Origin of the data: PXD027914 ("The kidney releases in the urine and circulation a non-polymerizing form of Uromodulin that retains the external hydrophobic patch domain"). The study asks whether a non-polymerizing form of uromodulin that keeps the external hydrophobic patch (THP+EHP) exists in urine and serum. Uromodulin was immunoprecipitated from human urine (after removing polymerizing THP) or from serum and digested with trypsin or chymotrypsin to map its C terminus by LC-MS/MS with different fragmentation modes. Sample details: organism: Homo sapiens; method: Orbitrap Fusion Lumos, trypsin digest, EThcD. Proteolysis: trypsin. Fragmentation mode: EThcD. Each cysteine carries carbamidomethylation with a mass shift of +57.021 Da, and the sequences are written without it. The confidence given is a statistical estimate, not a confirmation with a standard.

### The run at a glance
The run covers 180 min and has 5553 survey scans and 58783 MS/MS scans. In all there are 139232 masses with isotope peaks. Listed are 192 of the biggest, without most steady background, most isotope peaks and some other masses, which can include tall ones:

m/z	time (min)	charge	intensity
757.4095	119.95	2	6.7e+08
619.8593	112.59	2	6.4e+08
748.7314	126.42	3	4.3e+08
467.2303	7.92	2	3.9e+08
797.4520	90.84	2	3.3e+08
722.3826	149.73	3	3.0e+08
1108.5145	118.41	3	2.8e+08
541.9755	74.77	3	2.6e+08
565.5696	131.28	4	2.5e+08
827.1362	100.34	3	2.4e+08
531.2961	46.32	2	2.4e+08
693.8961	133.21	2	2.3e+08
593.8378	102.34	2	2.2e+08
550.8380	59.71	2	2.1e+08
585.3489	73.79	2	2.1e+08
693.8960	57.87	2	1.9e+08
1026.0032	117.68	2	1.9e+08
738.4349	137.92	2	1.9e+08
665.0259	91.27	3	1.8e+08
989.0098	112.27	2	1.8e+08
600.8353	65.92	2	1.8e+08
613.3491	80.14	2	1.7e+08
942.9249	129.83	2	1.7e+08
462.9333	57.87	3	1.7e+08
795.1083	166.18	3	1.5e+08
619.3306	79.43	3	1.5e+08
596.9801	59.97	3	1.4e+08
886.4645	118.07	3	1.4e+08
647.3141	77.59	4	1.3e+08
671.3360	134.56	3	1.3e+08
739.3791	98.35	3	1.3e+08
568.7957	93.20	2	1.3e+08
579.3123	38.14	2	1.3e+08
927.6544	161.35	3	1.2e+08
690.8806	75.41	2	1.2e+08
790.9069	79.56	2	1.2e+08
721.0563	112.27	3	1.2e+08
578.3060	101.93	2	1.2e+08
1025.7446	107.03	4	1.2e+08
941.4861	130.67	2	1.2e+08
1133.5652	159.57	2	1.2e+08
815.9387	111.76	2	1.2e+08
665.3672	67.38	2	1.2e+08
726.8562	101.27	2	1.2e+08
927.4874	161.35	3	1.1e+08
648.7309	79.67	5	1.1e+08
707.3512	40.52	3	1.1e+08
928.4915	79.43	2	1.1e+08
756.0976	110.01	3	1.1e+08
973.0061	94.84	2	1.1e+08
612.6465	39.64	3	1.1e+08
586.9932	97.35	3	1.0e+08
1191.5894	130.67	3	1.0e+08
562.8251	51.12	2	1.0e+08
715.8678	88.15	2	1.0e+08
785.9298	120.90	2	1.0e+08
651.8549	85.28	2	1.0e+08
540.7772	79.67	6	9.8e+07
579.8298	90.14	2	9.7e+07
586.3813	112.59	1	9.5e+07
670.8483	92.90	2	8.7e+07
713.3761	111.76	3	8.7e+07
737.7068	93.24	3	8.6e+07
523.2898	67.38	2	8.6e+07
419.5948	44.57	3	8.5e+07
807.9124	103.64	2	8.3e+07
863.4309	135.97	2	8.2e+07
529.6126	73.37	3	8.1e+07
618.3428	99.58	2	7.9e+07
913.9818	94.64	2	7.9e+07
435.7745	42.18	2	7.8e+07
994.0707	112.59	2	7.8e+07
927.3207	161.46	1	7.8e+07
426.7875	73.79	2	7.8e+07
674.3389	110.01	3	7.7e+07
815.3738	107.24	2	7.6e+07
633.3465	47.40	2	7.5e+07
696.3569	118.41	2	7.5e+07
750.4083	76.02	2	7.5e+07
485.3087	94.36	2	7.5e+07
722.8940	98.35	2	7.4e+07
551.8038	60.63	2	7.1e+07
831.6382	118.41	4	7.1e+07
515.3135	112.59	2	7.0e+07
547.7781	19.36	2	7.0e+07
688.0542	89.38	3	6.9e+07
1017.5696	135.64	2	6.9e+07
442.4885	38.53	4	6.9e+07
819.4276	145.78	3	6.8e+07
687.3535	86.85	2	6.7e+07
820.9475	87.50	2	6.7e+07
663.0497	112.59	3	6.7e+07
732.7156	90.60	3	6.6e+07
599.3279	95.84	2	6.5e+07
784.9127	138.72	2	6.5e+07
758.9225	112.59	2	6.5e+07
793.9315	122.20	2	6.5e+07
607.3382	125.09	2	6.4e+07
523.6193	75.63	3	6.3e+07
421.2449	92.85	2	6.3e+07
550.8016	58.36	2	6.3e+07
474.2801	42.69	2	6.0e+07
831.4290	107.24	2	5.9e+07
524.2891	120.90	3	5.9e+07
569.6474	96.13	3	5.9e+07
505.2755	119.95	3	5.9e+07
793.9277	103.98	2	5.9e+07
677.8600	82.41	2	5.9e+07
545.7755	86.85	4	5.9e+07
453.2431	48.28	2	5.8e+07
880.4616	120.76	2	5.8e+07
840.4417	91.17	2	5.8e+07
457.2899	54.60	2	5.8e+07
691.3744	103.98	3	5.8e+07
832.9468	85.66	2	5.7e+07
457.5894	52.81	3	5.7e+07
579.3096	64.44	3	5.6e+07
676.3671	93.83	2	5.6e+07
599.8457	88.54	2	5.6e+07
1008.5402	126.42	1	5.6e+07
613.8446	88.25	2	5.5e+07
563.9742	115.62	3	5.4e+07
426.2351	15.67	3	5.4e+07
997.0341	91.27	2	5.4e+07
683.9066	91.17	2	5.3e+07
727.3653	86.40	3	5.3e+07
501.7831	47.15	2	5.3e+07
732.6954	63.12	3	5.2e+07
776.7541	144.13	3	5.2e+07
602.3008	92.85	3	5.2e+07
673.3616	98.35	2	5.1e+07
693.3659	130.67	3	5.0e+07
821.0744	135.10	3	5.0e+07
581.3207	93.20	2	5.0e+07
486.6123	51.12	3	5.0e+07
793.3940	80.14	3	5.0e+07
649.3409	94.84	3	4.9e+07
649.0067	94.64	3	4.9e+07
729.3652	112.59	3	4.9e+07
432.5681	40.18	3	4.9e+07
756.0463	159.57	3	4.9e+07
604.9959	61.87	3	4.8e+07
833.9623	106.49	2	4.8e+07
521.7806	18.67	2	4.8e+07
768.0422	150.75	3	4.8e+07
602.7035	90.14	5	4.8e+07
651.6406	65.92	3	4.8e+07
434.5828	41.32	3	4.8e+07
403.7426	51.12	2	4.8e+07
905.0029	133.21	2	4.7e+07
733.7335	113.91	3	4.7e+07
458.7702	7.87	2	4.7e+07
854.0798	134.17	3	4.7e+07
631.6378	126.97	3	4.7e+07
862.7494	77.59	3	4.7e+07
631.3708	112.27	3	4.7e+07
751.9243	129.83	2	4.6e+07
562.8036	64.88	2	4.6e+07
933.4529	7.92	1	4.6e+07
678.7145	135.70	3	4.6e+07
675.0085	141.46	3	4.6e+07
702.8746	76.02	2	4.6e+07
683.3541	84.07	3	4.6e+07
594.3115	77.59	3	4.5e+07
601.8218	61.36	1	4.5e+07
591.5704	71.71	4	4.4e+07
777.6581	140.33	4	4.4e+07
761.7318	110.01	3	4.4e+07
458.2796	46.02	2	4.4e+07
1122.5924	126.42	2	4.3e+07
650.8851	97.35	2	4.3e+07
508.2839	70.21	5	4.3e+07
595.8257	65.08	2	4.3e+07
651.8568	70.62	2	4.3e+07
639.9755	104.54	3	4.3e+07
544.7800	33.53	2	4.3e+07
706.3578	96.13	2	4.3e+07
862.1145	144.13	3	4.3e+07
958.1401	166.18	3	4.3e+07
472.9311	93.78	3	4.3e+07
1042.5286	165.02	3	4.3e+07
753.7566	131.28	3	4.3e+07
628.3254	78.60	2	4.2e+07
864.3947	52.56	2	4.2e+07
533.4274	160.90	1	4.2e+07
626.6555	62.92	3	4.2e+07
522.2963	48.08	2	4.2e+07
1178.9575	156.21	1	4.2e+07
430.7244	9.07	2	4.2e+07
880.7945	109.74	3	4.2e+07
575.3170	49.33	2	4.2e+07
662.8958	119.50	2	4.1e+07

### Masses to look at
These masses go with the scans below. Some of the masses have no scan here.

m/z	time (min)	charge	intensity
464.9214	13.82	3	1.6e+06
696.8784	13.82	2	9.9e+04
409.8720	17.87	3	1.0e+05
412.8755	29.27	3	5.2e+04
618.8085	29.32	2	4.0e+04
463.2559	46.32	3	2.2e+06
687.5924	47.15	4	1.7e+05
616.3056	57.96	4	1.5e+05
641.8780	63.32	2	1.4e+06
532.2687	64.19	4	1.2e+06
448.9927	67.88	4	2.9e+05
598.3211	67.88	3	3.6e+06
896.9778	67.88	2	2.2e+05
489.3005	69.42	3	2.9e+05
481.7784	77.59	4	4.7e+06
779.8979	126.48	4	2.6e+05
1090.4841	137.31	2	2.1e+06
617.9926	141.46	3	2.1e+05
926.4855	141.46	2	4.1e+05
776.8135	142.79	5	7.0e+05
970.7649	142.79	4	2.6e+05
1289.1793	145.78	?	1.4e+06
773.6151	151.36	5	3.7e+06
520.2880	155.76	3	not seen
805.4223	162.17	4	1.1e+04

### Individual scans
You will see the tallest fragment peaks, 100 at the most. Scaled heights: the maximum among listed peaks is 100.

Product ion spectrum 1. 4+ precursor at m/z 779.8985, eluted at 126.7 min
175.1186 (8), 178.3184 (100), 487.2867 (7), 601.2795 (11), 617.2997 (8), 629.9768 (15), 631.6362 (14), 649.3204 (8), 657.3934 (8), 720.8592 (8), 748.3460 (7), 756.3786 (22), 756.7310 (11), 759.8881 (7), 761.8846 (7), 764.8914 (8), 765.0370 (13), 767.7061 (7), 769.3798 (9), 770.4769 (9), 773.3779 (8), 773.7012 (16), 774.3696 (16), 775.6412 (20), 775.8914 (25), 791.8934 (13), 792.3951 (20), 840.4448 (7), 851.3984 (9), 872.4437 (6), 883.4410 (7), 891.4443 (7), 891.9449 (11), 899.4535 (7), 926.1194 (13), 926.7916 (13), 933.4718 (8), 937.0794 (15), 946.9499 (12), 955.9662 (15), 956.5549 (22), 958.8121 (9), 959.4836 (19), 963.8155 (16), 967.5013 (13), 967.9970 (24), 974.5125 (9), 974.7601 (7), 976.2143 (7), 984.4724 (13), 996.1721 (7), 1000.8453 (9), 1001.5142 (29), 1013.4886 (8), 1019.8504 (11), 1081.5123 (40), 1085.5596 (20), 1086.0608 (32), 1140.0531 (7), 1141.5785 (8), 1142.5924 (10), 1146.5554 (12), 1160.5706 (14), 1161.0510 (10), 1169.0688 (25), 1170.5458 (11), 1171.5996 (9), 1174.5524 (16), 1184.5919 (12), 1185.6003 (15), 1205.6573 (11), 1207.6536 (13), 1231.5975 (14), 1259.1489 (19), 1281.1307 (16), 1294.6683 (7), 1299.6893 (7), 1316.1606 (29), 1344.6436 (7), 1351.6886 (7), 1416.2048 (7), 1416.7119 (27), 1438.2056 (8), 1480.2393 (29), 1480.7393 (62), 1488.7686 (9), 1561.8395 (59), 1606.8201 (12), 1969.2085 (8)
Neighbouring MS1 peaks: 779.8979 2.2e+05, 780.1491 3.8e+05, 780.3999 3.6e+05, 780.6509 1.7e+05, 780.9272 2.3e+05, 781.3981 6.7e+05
Peak assignments:
* 175.1186 = y1
* 617.2997 = y5
* 851.3984 = y7
* 899.4535 = y16++
* 926.1194 = y25+++
* 963.8155 = y26+++
* 1001.5142 = y27+++
* 601.2795 = z5
* 748.3460 = z6
* 1184.5919 = z10
* 720.8592 = z12++
* 756.3786 = z13++
* 791.8934 = z14++
* 891.4443 = z16++
* 955.9662 = z17++
* 984.4724 = z18++
* 1081.5123 = z20++
* 1174.5524 = z21++
* 996.1721 = z27+++
* 759.8881 = b14++
* 487.2867 = c4
* 657.3934 = c6
* 770.4769 = c7
* 956.5549 = c8
* 1207.6536 = c11
* 1606.8201 = c15
* 967.5013 = c18++
* 1085.5596 = c20++
* 1259.1489 = c23++
* 1316.1606 = c24++
* 1351.6886 = c25++
* 1416.2048 = c26++
* 1480.2393 = c27++
* 1185.6003 = z10+H
* 775.6412 = prec-NH3++++
* 775.8914 = prec-NH3++++ iso1
* 792.3951 = z14++ iso1
* 891.9449 = z16++ iso1
* 967.9970 = c18++ iso1
* 1086.0608 = c20++ iso1
* 1480.7393 = c27++ iso1
Best match: NLLEAVLWHGGEAQAAQQHVLSFNAEQR, near certain, 99%

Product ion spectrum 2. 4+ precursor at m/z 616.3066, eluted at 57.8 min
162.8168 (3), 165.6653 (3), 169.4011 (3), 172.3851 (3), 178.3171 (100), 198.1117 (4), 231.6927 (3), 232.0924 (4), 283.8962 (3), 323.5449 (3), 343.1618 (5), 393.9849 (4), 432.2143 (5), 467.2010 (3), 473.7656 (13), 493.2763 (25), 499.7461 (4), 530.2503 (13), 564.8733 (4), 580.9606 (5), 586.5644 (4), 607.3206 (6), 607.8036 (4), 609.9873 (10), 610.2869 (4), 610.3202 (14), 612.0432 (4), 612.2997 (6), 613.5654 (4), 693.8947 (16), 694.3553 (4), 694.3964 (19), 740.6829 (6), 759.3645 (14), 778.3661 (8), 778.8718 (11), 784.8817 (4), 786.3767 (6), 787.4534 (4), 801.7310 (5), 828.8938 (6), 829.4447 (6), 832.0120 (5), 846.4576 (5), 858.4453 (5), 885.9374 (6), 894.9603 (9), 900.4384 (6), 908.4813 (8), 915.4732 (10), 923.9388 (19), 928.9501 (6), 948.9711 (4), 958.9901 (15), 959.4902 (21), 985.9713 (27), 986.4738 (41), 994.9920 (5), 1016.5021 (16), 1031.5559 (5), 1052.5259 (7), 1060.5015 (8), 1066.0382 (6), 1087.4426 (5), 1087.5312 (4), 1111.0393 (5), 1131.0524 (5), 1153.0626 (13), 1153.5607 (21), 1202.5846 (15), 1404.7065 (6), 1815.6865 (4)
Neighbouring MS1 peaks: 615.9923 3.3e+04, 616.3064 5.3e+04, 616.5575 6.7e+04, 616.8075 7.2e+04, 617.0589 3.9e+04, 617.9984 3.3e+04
Peak assignments:
* 786.3767 = y13++
* 432.2143 = z4
* 530.2503 = z9++
* 778.3661 = z13++
* 828.8938 = z14++
* 928.9501 = z16++
* 985.9713 = z17++
* 759.3645 = z20+++
* 493.2763 = c5
* 607.3206 = c6
* 694.3553 = c7
* 908.4813 = c9
* 829.4447 = c15++
* 894.9603 = c16++
* 958.9901 = c17++
* 1016.5021 = c18++
* 1087.5312 = c20++
* 1153.0626 = c21++
* 1060.5015 = z9+H
* 612.0432 = prec-NH3++++
* 612.2997 = prec-NH3++++ iso1
* 778.8718 = z13++ iso1
* 959.4902 = c17++ iso1
* 986.4738 = z17++ iso1
* 1153.5607 = c21++ iso1
Best match: IGGTFNSITRPENRPMQDAAMR, near certain, 99%

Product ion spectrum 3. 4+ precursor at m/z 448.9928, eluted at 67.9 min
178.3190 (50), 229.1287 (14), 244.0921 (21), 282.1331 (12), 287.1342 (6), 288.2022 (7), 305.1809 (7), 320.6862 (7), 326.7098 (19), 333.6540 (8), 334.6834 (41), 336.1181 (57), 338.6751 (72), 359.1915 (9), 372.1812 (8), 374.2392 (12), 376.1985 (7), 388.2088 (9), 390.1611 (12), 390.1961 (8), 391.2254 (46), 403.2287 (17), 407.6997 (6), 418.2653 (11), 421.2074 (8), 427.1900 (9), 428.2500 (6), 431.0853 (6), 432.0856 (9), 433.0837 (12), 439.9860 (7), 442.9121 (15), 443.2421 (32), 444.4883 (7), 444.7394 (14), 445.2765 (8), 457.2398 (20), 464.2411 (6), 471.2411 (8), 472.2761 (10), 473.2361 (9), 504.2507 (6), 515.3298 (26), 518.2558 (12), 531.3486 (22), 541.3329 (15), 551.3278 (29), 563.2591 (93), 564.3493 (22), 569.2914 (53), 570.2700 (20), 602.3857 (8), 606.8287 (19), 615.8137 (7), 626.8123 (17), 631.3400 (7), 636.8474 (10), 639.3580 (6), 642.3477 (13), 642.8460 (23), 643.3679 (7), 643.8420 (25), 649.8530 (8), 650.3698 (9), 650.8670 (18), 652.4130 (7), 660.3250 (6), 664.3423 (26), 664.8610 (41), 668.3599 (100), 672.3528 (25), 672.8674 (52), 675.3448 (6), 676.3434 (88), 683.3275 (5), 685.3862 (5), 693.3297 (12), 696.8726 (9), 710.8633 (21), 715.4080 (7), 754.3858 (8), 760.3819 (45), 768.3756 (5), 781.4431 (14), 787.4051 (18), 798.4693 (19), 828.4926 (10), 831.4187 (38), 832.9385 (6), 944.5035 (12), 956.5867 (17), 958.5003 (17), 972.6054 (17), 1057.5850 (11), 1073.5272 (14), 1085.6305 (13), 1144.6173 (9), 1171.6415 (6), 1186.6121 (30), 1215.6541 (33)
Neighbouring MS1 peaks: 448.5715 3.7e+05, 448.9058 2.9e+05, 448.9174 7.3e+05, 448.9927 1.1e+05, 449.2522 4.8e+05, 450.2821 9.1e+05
Peak assignments:
* 570.2700 = y10++
* 626.8123 = y11++
* 675.3448 = z12++
* 710.8633 = z13++
* 768.3756 = z14++
* 428.2500 = b4
* 541.3329 = b5
* 374.2392 = c3
* 445.2765 = c4
* 639.3580 = c12++
* 696.8726 = c13++
* 754.3858 = c14++
* 518.2558 = z4+H
* 444.4883 = prec-H2O++++
* 444.7394 = prec-NH3++++
Best match: KIDAILSSMSITDDRK, very likely, 90%
Probable second peptide in the scan: DKPDLVICDLR (3+, m/z 448.57): y2 288.2022, y3 403.2287, y4 563.2591, b5 569.2914, b6 668.3599, y5 676.3434, b7 781.4431

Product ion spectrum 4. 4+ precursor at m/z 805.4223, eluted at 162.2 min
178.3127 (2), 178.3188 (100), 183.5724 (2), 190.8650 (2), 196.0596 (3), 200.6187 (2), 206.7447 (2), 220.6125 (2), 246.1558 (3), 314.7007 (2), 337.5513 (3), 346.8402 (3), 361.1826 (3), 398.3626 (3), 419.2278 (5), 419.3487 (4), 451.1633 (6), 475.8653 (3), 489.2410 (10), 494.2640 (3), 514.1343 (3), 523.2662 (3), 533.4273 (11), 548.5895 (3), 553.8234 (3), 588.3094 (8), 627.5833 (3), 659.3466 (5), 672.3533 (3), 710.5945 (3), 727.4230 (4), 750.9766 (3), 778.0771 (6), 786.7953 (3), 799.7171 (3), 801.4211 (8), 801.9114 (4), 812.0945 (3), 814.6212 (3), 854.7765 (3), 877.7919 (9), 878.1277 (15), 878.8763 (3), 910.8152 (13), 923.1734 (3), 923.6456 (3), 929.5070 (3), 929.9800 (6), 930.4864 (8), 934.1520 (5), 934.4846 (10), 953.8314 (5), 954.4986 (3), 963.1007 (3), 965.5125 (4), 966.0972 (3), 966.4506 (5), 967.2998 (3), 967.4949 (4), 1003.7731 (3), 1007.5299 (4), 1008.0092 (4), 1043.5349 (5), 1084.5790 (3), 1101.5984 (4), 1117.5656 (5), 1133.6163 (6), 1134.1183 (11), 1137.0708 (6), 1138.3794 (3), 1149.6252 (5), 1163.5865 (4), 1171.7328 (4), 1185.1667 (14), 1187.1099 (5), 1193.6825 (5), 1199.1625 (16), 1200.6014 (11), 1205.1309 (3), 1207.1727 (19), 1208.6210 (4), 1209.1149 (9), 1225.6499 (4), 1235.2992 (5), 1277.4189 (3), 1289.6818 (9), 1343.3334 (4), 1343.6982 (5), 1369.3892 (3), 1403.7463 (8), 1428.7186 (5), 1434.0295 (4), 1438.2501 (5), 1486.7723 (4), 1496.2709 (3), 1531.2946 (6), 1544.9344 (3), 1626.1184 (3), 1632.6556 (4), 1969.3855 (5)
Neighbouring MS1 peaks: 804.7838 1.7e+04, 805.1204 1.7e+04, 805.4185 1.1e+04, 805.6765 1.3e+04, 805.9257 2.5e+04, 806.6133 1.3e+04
Peak assignments:
* 246.1558 = y2
* 361.1826 = y3
* 489.2410 = y5
* 588.3094 = y6
* 659.3466 = y7
* 494.2640 = y10++
* 1008.0092 = y19++
* 672.3533 = y19+++
* 934.1520 = y27+++
* 1084.5790 = z11
* 1043.5349 = z20++
* 419.2278 = b4
* 929.9800 = b18++
* 1438.2501 = c28++
* 1531.2946 = c30++
* 1343.6982 = y13-NH3
* 934.4846 = y18-H2O++
* 1133.6163 = c11-H
* 930.4864 = b18++ iso1
Best match: AYLAPGLNAVFSEHAFAVYPIVTQAVGADAR, very likely, 90%

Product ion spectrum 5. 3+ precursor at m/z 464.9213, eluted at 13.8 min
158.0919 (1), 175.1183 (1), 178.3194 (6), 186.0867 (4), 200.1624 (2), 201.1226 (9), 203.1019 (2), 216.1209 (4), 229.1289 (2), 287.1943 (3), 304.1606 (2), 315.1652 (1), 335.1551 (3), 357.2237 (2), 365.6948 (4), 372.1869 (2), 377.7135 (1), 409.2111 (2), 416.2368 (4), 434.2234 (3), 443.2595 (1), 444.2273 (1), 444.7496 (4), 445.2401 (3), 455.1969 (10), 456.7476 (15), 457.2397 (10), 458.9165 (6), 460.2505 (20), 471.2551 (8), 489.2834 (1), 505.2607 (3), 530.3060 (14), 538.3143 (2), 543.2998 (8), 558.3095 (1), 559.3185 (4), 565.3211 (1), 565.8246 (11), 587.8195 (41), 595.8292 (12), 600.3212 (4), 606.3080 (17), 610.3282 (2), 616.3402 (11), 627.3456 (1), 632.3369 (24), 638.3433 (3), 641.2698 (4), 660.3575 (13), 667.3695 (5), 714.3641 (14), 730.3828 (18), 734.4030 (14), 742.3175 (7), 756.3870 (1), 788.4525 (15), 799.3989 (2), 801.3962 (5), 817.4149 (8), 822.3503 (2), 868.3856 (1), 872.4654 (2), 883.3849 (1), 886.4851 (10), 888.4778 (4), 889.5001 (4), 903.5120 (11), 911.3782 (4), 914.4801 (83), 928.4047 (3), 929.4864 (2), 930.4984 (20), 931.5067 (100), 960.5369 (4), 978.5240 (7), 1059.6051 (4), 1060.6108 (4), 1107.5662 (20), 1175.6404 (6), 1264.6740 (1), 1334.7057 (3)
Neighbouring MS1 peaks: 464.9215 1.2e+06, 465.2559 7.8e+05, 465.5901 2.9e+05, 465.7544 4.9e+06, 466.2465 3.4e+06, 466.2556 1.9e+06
Peak assignments:
* 538.3143 = y9++
* 595.8292 = y10++
* 287.1943 = z2
* 416.2368 = z3
* 660.3575 = z5
* 788.4525 = z6
* 889.5001 = z7
* 960.5369 = z8
* 1059.6051 = z9
* 530.3060 = z9++
* 587.8195 = z10++
* 638.3433 = z11++
* 203.1019 = b2
* 335.1551 = c3
* 434.2234 = c4
* 505.2607 = c5
* 606.3080 = c6
* 734.4030 = c7
* 978.5240 = c9
* 1107.5662 = c10
* 632.3369 = c11++
* 444.7496 = y7-NH3++
* 1060.6108 = z9+H
* 1175.6404 = z10+H
* 458.9165 = prec-H2O+++
Best match: TTDVATKFPERK, near certain, 99%
Probable second peptide in the scan: ISNGVGVER (2+, m/z 465.75): y1 175.1183, b2 201.1226, y2 304.1606, b3 315.1652, b4 372.1869, y4 460.2505, b5 471.2551, y5 559.3185, y6 616.3402, b7 627.3456, y7 730.3828, b8 756.3870, y8 817.4149

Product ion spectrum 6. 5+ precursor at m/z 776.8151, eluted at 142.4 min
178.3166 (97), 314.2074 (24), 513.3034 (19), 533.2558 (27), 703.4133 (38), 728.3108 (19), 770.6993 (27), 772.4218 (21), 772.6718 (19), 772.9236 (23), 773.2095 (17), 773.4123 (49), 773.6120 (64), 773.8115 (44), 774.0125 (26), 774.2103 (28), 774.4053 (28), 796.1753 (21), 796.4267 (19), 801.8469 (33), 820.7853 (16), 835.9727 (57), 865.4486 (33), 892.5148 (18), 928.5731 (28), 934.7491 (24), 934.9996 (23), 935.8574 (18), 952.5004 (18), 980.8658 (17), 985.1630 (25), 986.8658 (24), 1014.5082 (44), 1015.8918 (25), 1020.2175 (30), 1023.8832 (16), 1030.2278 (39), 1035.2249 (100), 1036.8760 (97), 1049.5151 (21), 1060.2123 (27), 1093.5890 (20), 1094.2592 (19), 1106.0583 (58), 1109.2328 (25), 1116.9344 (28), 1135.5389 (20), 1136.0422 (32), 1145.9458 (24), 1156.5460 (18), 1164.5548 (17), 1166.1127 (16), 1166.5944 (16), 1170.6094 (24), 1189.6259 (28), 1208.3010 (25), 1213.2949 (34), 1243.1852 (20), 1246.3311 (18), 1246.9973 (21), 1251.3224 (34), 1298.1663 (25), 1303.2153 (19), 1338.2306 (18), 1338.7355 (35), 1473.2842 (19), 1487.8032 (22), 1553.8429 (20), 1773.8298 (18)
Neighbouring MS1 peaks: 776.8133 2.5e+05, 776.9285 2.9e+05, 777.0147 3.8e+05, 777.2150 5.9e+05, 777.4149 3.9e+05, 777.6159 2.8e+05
Peak assignments:
* 928.5731 = z8
* 835.9727 = z15++
* 892.5148 = z16++
* 1116.9344 = z30+++
* 1145.9458 = z31+++
* 533.2558 = c5
* 1014.5082 = c10
* 1773.8298 = c16
* 1049.5151 = c19++
* 1106.0583 = c20++
* 865.4486 = c24+++
* 985.1630 = c27+++
* 1060.2123 = c29+++
* 1109.2328 = c30+++
* 1170.6094 = c32+++
* 773.2095 = prec-H2O^5
* 773.4123 = prec-NH3^5
* 728.3108 = internal PEAM[Oxidation]PW
* 773.6120 = prec-NH3^5 iso1
* 773.8115 = prec-NH3^5 iso2
* 774.0125 = prec-NH3^5 iso3
Best match: EIGESALPEAM[Oxidation]PWDTIRPAIKPASDPFKPFLAQLK, very likely, 90%

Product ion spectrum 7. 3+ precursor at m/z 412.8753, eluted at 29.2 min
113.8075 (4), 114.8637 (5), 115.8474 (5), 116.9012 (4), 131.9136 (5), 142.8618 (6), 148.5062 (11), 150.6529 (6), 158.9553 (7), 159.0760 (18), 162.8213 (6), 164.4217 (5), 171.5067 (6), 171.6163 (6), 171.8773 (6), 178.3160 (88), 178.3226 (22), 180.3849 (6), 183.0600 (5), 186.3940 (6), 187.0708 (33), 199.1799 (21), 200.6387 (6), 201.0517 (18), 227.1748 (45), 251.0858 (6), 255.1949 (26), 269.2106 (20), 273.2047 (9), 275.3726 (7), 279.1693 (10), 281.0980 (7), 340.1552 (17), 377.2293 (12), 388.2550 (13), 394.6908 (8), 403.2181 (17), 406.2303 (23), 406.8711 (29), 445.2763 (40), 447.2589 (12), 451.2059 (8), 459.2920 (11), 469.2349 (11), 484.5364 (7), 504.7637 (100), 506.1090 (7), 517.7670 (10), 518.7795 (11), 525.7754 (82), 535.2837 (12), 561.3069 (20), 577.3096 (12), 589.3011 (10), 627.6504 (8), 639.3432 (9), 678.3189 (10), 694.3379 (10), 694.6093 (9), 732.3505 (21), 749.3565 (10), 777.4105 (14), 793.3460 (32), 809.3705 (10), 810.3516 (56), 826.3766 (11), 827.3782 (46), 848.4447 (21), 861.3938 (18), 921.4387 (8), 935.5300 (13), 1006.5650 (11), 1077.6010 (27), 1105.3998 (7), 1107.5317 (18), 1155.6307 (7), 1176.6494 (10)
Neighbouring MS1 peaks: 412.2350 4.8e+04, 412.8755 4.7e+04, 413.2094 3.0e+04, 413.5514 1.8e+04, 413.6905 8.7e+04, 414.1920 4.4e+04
Peak assignments:
* 694.3379 = y6
* 809.3705 = y7
* 469.2349 = y8++
* 525.7754 = y9++
* 377.2293 = z3
* 678.3189 = z6
* 793.3460 = z7
* 921.4387 = z8
* 517.7670 = z9++
* 187.0708 = b2
* 445.2763 = c4
* 732.3505 = c7
* 861.3938 = c8
* 1107.5317 = c10
* 279.1693 = z2+H
* 159.0760 = a2
* 406.8711 = prec-H2O+++
Best match: GELKDGDEVFK, near certain, 99%

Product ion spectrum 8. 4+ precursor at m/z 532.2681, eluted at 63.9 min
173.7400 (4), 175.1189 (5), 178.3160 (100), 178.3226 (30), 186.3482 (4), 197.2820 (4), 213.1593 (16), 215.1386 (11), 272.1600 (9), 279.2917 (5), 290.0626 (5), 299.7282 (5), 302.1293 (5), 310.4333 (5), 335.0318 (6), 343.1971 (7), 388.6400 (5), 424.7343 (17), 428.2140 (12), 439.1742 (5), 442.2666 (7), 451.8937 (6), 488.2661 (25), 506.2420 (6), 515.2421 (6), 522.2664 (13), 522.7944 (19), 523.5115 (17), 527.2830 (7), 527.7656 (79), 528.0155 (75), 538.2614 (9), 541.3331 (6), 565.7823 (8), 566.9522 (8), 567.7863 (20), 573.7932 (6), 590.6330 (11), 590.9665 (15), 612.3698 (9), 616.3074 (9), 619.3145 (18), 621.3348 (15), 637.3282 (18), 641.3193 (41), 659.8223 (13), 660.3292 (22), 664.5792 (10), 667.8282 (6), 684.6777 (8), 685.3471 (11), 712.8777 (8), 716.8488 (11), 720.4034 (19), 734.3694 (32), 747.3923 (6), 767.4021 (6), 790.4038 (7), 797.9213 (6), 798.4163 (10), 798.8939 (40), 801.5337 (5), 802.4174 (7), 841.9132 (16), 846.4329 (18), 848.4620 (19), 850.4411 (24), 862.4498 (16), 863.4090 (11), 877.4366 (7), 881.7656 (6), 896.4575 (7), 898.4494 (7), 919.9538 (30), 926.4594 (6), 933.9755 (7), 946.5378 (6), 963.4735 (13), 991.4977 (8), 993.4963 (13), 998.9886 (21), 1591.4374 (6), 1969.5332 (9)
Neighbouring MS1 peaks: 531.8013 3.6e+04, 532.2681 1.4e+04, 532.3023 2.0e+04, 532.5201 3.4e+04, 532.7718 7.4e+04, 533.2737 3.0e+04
Peak assignments:
* 862.4498 = y8
* 573.7932 = y10++
* 667.8282 = y12++
* 566.9522 = y15+++
* 590.6330 = y16+++
* 660.3292 = z6
* 846.4329 = z8
* 993.4963 = z9
* 565.7823 = z10++
* 616.3074 = z11++
* 659.8223 = z12++
* 716.8488 = z13++
* 841.9132 = z15++
* 877.4366 = z16++
* 933.9755 = z17++
* 428.2140 = b4
* 896.4575 = c8
* 567.7863 = c10++
* 641.3193 = c11++
* 734.3694 = c13++
* 798.8939 = c14++
* 863.4090 = c15++
* 919.9538 = c16++
* 963.4735 = c17++
* 991.4977 = y9-H2O
* 527.7656 = prec-H2O++++
* 528.0155 = prec-NH3++++
* 272.1600 = internal ISA
* 590.9665 = y16+++ iso1
Best match: ENIAHINSTHFSVEEISAK, near certain, 99%

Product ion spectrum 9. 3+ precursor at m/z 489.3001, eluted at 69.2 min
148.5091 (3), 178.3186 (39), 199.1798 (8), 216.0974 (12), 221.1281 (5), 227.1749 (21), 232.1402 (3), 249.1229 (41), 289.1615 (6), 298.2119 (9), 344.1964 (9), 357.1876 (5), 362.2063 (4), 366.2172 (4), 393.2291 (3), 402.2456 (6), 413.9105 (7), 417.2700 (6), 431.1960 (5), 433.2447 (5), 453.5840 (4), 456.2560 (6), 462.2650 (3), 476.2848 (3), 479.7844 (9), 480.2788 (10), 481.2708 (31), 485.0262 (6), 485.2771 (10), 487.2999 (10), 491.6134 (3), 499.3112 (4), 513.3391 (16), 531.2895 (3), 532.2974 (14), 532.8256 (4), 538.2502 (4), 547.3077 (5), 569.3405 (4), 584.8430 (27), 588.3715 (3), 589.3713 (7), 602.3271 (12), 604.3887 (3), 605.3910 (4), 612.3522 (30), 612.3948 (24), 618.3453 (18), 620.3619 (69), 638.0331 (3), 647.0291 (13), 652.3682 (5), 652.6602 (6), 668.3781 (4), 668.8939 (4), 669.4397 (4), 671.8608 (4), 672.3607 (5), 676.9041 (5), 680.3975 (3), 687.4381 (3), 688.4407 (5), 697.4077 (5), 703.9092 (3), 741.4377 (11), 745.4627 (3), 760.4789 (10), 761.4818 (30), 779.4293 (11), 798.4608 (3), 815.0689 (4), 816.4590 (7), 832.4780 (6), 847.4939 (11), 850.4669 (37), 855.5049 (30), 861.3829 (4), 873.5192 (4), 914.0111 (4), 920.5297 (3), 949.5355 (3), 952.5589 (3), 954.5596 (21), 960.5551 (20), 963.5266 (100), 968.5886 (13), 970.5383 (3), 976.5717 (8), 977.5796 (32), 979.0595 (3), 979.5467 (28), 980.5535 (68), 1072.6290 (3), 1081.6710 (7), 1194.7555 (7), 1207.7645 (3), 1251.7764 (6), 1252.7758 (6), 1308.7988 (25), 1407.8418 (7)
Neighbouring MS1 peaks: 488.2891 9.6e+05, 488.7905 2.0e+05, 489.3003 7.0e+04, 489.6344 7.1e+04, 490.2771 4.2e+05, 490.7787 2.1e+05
Peak assignments:
* 232.1402 = y2
* 289.1615 = y3
* 402.2456 = y4
* 584.8430 = y11++
* 620.3619 = y12++
* 413.9105 = y12+++
* 676.9041 = y13++
* 499.3112 = z5
* 612.3948 = z6
* 741.4377 = z7
* 798.4608 = z8
* 954.5596 = z9
* 612.3522 = z12++
* 668.8939 = z13++
* 227.1749 = b2
* 298.2119 = b3
* 476.2848 = b9++
* 532.8256 = b10++
* 589.3713 = b11++
* 513.3391 = c5
* 669.4397 = c6
* 855.5049 = c8
* 968.5886 = c9
* 1081.6710 = c10
* 1194.7555 = c11
* 1251.7764 = c12
* 1308.7988 = c13
* 952.5589 = y9-H2O
* 199.1798 = a2
* 456.2560 = internal RGEL
* 1252.7758 = c12 iso1
Best match: LLAPTRGELLIGGR, near certain, 99%

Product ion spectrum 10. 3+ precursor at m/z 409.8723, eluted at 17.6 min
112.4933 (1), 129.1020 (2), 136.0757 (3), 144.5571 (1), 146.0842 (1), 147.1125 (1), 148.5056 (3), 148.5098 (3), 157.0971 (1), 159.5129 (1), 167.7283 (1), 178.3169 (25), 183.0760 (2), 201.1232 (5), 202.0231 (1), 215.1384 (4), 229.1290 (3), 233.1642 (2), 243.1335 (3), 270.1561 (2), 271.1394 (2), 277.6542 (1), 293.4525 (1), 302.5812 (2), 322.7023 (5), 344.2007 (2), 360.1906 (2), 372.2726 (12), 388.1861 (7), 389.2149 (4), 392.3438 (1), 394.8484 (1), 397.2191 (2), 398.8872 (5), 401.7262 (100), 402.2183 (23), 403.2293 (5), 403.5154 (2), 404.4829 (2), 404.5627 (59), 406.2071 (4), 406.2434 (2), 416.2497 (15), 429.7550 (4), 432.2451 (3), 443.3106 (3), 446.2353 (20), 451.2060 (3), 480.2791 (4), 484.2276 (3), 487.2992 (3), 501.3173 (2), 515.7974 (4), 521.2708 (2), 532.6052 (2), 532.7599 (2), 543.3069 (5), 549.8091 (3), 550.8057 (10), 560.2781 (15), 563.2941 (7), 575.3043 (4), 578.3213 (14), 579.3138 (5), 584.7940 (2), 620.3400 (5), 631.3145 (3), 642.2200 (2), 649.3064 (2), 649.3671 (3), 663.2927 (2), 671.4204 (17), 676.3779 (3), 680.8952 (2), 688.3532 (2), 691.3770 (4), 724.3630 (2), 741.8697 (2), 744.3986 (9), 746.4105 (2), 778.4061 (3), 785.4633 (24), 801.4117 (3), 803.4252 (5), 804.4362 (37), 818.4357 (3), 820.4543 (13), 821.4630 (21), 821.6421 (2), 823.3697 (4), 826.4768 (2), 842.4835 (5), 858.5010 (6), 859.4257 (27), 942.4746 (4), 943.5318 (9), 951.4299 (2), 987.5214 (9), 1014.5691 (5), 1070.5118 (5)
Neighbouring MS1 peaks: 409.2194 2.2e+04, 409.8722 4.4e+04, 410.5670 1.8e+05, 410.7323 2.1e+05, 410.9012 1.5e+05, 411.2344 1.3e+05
Peak assignments:
* 724.3630 = y5
* 484.2276 = y7++
* 451.2060 = z3
* 823.3697 = z6
* 951.4299 = z7
* 532.7599 = z8++
* 389.2149 = b3
* 406.2434 = c3
* 521.2708 = c4
* 649.3671 = c5
* 778.4061 = c6
* 1070.5118 = c8
* 233.1642 = a2
* 136.0757 = imm(Y)
Best match: FIQDKEYER, very likely, 90%

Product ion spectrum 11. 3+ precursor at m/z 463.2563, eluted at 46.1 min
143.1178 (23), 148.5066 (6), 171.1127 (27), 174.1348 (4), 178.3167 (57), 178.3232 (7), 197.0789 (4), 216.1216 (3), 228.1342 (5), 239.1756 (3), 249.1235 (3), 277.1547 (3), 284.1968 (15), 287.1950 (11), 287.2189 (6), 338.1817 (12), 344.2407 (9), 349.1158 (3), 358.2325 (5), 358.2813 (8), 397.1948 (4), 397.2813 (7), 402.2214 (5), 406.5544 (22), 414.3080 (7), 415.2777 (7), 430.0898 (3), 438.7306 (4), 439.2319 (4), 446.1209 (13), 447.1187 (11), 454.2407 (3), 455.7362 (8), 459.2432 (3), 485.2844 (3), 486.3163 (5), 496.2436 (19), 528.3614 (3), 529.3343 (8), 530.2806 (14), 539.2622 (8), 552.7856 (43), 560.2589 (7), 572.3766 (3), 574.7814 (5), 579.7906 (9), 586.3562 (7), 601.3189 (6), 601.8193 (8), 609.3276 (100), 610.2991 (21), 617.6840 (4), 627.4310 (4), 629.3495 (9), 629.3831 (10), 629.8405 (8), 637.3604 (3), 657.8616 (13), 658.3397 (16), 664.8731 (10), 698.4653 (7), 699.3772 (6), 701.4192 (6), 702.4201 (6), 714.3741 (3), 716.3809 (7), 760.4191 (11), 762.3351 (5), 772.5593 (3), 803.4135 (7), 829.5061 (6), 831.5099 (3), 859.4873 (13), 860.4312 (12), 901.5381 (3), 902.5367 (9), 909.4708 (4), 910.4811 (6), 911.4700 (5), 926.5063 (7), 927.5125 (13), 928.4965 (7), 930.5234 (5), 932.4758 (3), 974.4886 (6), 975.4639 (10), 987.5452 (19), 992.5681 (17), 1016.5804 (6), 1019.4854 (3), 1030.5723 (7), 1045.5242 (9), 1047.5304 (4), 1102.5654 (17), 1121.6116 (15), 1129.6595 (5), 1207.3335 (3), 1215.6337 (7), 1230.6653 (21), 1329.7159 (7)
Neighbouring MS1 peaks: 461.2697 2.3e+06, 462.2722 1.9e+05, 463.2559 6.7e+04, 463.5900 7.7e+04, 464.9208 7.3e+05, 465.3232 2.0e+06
Peak assignments:
* 438.7306 = y9++
* 496.2436 = y10++
* 552.7856 = y11++
* 609.3276 = y12++
* 406.5544 = y12+++
* 287.1950 = z2
* 402.2214 = z3
* 459.2432 = z4
* 530.2806 = z5
* 629.3495 = z6
* 716.3809 = z7
* 803.4135 = z8
* 860.4312 = z9
* 975.4639 = z10
* 601.3189 = z12++
* 657.8616 = z13++
* 171.1127 = b2
* 284.1968 = b3
* 397.2813 = b4
* 414.3080 = c4
* 529.3343 = c5
* 586.3562 = c6
* 760.4191 = c8
* 859.4873 = c9
* 930.5234 = c10
* 987.5452 = c11
* 1102.5654 = c12
* 1230.6653 = c13
* 143.1178 = a2
* 228.1342 = internal VAG
* 601.8193 = z12++ iso1
Best match: GILLDGSSVAGDKR, near certain, 99%

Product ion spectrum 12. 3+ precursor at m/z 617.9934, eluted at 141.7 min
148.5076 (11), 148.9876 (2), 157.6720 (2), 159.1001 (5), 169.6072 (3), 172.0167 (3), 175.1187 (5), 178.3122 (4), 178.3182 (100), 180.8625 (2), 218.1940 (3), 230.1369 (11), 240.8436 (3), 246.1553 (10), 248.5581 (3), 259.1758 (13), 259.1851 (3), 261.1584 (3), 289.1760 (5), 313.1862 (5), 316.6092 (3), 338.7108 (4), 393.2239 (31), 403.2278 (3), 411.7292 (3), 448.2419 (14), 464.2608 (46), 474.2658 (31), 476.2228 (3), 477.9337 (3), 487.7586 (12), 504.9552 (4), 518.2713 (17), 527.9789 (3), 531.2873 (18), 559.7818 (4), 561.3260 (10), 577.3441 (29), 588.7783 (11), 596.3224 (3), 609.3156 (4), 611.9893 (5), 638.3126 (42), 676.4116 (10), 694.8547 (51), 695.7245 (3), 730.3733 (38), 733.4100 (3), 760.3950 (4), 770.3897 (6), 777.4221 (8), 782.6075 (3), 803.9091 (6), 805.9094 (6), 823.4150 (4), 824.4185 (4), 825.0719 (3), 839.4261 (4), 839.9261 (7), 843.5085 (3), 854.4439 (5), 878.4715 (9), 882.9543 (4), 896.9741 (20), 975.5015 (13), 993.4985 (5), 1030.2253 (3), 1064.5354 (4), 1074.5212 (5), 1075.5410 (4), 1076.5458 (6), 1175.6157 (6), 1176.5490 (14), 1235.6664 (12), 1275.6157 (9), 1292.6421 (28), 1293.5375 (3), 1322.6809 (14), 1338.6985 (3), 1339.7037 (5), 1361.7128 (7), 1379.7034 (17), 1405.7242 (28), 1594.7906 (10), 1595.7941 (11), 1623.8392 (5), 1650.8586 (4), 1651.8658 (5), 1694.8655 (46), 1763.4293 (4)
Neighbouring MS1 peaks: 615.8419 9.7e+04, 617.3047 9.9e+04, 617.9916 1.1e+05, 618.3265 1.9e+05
Peak assignments:
* 175.1187 = y1
* 246.1553 = y2
* 393.2239 = y3
* 464.2608 = y4
* 577.3441 = y5
* 289.1760 = y5++
* 676.4116 = y6
* 338.7108 = y6++
* 403.2278 = y7++
* 596.3224 = y11++
* 1338.6985 = y12
* 770.3897 = y15++
* 805.9094 = y16++
* 159.1001 = z1
* 230.1369 = z2
* 448.2419 = z4
* 561.3260 = z5
* 975.5015 = z9
* 1076.5458 = z10
* 1175.6157 = z11
* 1322.6809 = z12
* 1379.7034 = z13
* 1594.7906 = z16
* 854.4439 = z17++
* 882.9543 = z18++
* 313.1862 = b4
* 760.3950 = b9
* 1176.5490 = b13
* 1275.6157 = b14
* 259.1758 = c3
* 474.2658 = c6
* 531.2873 = c7
* 777.4221 = c9
* 878.4715 = c10
* 993.4985 = c11
* 1064.5354 = c12
* 1292.6421 = c14
* 1405.7242 = c15
* 1623.8392 = c17
* 1694.8655 = c18
* 1075.5410 = y10-NH3
* 1595.7941 = z16+H
* 611.9893 = prec-H2O+++
* 1339.7037 = y12 iso1
Best match: AGIAGSGFVTDAEVLAFAR, near certain, 99%

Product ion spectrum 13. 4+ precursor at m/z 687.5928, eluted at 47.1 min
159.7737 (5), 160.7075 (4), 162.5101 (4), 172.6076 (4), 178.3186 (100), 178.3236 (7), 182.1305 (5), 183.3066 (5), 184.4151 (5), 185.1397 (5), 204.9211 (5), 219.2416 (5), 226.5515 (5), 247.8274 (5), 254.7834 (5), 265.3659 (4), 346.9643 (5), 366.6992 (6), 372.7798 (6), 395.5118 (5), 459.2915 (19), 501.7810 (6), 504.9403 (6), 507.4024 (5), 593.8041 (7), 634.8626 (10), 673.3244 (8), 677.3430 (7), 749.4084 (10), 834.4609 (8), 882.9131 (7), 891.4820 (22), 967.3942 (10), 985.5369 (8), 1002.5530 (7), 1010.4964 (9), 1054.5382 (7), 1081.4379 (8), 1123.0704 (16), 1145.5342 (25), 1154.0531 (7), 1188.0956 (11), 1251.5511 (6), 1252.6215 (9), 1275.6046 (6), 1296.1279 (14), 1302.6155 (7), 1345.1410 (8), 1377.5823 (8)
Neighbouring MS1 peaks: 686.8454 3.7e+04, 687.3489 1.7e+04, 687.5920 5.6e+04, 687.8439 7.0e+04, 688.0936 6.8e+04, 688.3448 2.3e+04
Peak assignments:
* 967.3942 = z8
* 1081.4379 = z9
* 1251.5511 = z11
* 1145.5342 = z21++
* 459.2915 = c4
* 985.5369 = c9
* 749.4084 = c14++
* 834.4609 = c16++
* 891.4820 = c17++
* 1054.5382 = c20++
* 1123.0704 = c21++
* 182.1305 = b2-H2O
Best match: KALENAINNLRGGEAVNDPNHEESR, very likely, 90%

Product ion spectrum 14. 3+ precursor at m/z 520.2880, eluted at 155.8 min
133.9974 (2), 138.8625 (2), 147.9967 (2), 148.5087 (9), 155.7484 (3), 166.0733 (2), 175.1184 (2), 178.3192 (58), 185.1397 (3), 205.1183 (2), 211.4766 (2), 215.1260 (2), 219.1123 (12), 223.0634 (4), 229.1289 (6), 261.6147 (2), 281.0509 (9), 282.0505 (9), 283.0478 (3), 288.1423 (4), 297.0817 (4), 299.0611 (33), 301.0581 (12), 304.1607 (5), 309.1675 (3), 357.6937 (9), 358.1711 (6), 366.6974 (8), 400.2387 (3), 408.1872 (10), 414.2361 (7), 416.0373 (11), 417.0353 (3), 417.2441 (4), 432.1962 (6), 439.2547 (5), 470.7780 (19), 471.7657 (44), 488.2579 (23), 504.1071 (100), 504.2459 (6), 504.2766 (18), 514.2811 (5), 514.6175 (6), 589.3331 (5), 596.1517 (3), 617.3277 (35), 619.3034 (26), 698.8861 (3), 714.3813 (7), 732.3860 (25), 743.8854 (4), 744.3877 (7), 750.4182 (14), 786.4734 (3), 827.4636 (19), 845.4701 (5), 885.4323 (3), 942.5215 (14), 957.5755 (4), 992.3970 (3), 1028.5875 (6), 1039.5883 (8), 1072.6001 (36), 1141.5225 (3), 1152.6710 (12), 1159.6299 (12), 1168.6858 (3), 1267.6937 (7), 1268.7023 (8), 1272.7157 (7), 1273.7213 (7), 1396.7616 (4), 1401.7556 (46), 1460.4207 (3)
Peak assignments:
* 175.1184 = y1
* 304.1607 = y2
* 417.2441 = y3
* 504.2766 = y4
* 619.3034 = y5
* 732.3860 = y6
* 366.6974 = y6++
* 845.4701 = y7
* 942.5215 = y8
* 471.7657 = y8++
* 1168.6858 = y10
* 288.1423 = z2
* 488.2579 = z4
* 1039.5883 = z9
* 1152.6710 = z10
* 1267.6937 = z11
* 219.1123 = b2
* 504.2459 = b5
* 617.3277 = b6
* 714.3813 = b7
* 827.4636 = b8
* 408.1872 = c4
* 957.5755 = c9
* 1072.6001 = c10
* 1159.6299 = c11
* 1272.7157 = c12
* 1401.7556 = c13
* 357.6937 = y6-H2O++
* 414.2361 = y7-H2O++
* 1268.7023 = z11+H
* 1396.7616 = z13+H
* 589.3331 = a6
* 514.2811 = prec-H2O+++
* 439.2547 = internal DLLP
* 514.6175 = prec-H2O+++ iso1
* 1273.7213 = c12 iso1
Best match: FAGDLLPIIDSLER, near certain, 99%

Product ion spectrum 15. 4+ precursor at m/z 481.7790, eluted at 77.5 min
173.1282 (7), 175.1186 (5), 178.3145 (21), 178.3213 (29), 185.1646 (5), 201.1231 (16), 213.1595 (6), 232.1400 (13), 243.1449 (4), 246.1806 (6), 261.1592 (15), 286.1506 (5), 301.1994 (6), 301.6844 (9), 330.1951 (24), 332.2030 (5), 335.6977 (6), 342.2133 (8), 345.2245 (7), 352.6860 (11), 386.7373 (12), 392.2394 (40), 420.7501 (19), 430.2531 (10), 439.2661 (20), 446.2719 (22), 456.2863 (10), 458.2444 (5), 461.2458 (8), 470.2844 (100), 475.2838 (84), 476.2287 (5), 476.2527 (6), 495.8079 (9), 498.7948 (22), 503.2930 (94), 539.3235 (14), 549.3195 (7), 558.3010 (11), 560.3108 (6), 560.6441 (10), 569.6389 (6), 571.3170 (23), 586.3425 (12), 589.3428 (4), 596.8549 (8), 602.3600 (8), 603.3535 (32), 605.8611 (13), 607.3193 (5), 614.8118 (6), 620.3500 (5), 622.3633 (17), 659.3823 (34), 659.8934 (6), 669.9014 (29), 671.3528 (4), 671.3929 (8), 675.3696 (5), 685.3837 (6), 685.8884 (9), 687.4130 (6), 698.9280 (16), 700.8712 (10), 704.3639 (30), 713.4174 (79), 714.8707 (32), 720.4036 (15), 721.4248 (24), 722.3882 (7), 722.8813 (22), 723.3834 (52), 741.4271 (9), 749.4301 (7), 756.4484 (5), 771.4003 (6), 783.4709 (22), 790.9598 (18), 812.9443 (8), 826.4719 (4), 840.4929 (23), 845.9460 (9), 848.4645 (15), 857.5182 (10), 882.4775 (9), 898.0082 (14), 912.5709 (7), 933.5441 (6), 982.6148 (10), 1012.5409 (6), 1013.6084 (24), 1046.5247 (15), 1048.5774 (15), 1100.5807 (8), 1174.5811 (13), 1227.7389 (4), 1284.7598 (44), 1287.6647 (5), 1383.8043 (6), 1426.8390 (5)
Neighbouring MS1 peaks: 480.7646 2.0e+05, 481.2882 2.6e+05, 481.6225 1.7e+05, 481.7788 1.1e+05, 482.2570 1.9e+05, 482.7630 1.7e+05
Peak assignments:
* 246.1806 = y2
* 596.8549 = y10++
* 571.3170 = y15+++
* 607.3193 = z5
* 720.4036 = z6
* 848.4645 = z7
* 1048.5774 = z9
* 812.9443 = z14++
* 213.1595 = b2
* 560.3108 = b15+++
* 749.4301 = c7
* 439.2661 = c8++
* 495.8079 = c9++
* 539.3235 = c10++
* 603.3535 = c11++
* 659.8934 = c12++
* 741.4271 = c13++
* 790.9598 = c14++
* 898.0082 = c16++
* 185.1646 = a2
* 560.6441 = b15+++ iso1
Best match: VIAVPHDKLSQLYVDVK, near certain, 99%
Probable second peptide in the scan: SRAELLLGVGTLGR (3+, m/z 481.29): y1 175.1186, y2 232.1400, y3 345.2245, y4 446.2719, y5 503.2930, y6 602.3600, y7 659.3823, b7 783.4709, b8 840.4929

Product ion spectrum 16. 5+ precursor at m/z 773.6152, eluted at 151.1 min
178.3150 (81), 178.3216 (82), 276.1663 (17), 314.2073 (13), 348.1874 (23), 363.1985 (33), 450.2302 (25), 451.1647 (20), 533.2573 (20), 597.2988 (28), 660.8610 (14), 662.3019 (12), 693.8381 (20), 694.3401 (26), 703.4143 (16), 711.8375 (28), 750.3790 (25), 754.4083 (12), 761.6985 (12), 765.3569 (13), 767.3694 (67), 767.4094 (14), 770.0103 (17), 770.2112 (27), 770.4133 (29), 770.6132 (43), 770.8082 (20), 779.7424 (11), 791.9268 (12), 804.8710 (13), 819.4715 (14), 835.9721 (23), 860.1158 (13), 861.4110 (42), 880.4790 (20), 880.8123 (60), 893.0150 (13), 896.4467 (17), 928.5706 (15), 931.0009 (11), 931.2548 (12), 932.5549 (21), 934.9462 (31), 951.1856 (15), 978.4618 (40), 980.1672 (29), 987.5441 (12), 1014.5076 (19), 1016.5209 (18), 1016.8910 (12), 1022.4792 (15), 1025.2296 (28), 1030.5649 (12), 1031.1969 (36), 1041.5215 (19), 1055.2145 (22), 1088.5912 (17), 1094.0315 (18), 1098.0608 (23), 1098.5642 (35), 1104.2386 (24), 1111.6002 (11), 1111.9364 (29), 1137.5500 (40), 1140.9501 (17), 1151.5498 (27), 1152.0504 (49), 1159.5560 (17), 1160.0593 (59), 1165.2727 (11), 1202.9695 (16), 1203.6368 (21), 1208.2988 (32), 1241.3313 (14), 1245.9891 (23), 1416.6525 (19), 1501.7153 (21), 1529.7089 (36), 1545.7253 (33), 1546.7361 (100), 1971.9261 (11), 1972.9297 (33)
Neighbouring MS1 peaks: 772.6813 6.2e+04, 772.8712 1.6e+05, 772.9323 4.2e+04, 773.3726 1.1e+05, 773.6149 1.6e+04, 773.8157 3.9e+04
Compared with scan 6, the neutral mass is about 16.00 Da lighter. Shared peaks include that scan's c5, c10, z8 and z15++. Shifted by that mass, divided by the ion's charge: that scan's c19++ to 1041.5215, c20++ to 1098.0608, c24+++ to 860.1158, c32+++ to 1165.2727, z30+++ to 1111.6002.
Peak assignments:
* 928.5706 = z8
* 835.9721 = z15++
* 951.1856 = z25+++
* 1111.6002 = z30+++
* 533.2573 = c5
* 1014.5076 = c10
* 1041.5215 = c19++
* 1098.0608 = c20++
* 860.1158 = c24+++
* 1165.2727 = c32+++
* 770.0103 = prec-H2O^5
* 770.2112 = prec-NH3^5
* 770.4133 = prec-NH3^5 iso1
* 770.6132 = prec-NH3^5 iso2
* 770.8082 = prec-NH3^5 iso3
* 1098.5642 = c20++ iso1
* 1111.9364 = z30+++ iso1
Best match: EIGESALPEAMPWDTIRPAIKPASDPFKPFLAQLK, very likely, 90%

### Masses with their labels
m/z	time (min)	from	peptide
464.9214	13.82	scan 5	TTDVATKFPERK
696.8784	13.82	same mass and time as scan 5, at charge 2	TTDVATKFPERK
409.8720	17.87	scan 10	FIQDKEYER
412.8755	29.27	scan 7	GELKDGDEVFK
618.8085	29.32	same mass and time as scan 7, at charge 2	GELKDGDEVFK
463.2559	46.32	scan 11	GILLDGSSVAGDKR
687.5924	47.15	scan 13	KALENAINNLRGGEAVNDPNHEESR
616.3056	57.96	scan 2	IGGTFNSITRPENRPMQDAAMR
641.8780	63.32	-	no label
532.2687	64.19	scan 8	ENIAHINSTHFSVEEISAK
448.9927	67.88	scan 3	KIDAILSSMSITDDRK
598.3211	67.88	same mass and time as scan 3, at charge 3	KIDAILSSMSITDDRK
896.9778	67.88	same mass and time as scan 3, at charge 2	KIDAILSSMSITDDRK
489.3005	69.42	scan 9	LLAPTRGELLIGGR
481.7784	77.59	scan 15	VIAVPHDKLSQLYVDVK
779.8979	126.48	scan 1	NLLEAVLWHGGEAQAAQQHVLSFNAEQR
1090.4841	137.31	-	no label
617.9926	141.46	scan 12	AGIAGSGFVTDAEVLAFAR
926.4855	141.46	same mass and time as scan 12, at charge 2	AGIAGSGFVTDAEVLAFAR
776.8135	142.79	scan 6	EIGESALPEAM[Oxidation]PWDTIRPAIKPASDPFKPFLAQLK
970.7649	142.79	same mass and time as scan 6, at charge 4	EIGESALPEAM[Oxidation]PWDTIRPAIKPASDPFKPFLAQLK
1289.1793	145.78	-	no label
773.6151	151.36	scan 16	EIGESALPEAMPWDTIRPAIKPASDPFKPFLAQLK
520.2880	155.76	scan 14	FAGDLLPIIDSLER
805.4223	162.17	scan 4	AYLAPGLNAVFSEHAFAVYPIVTQAVGADAR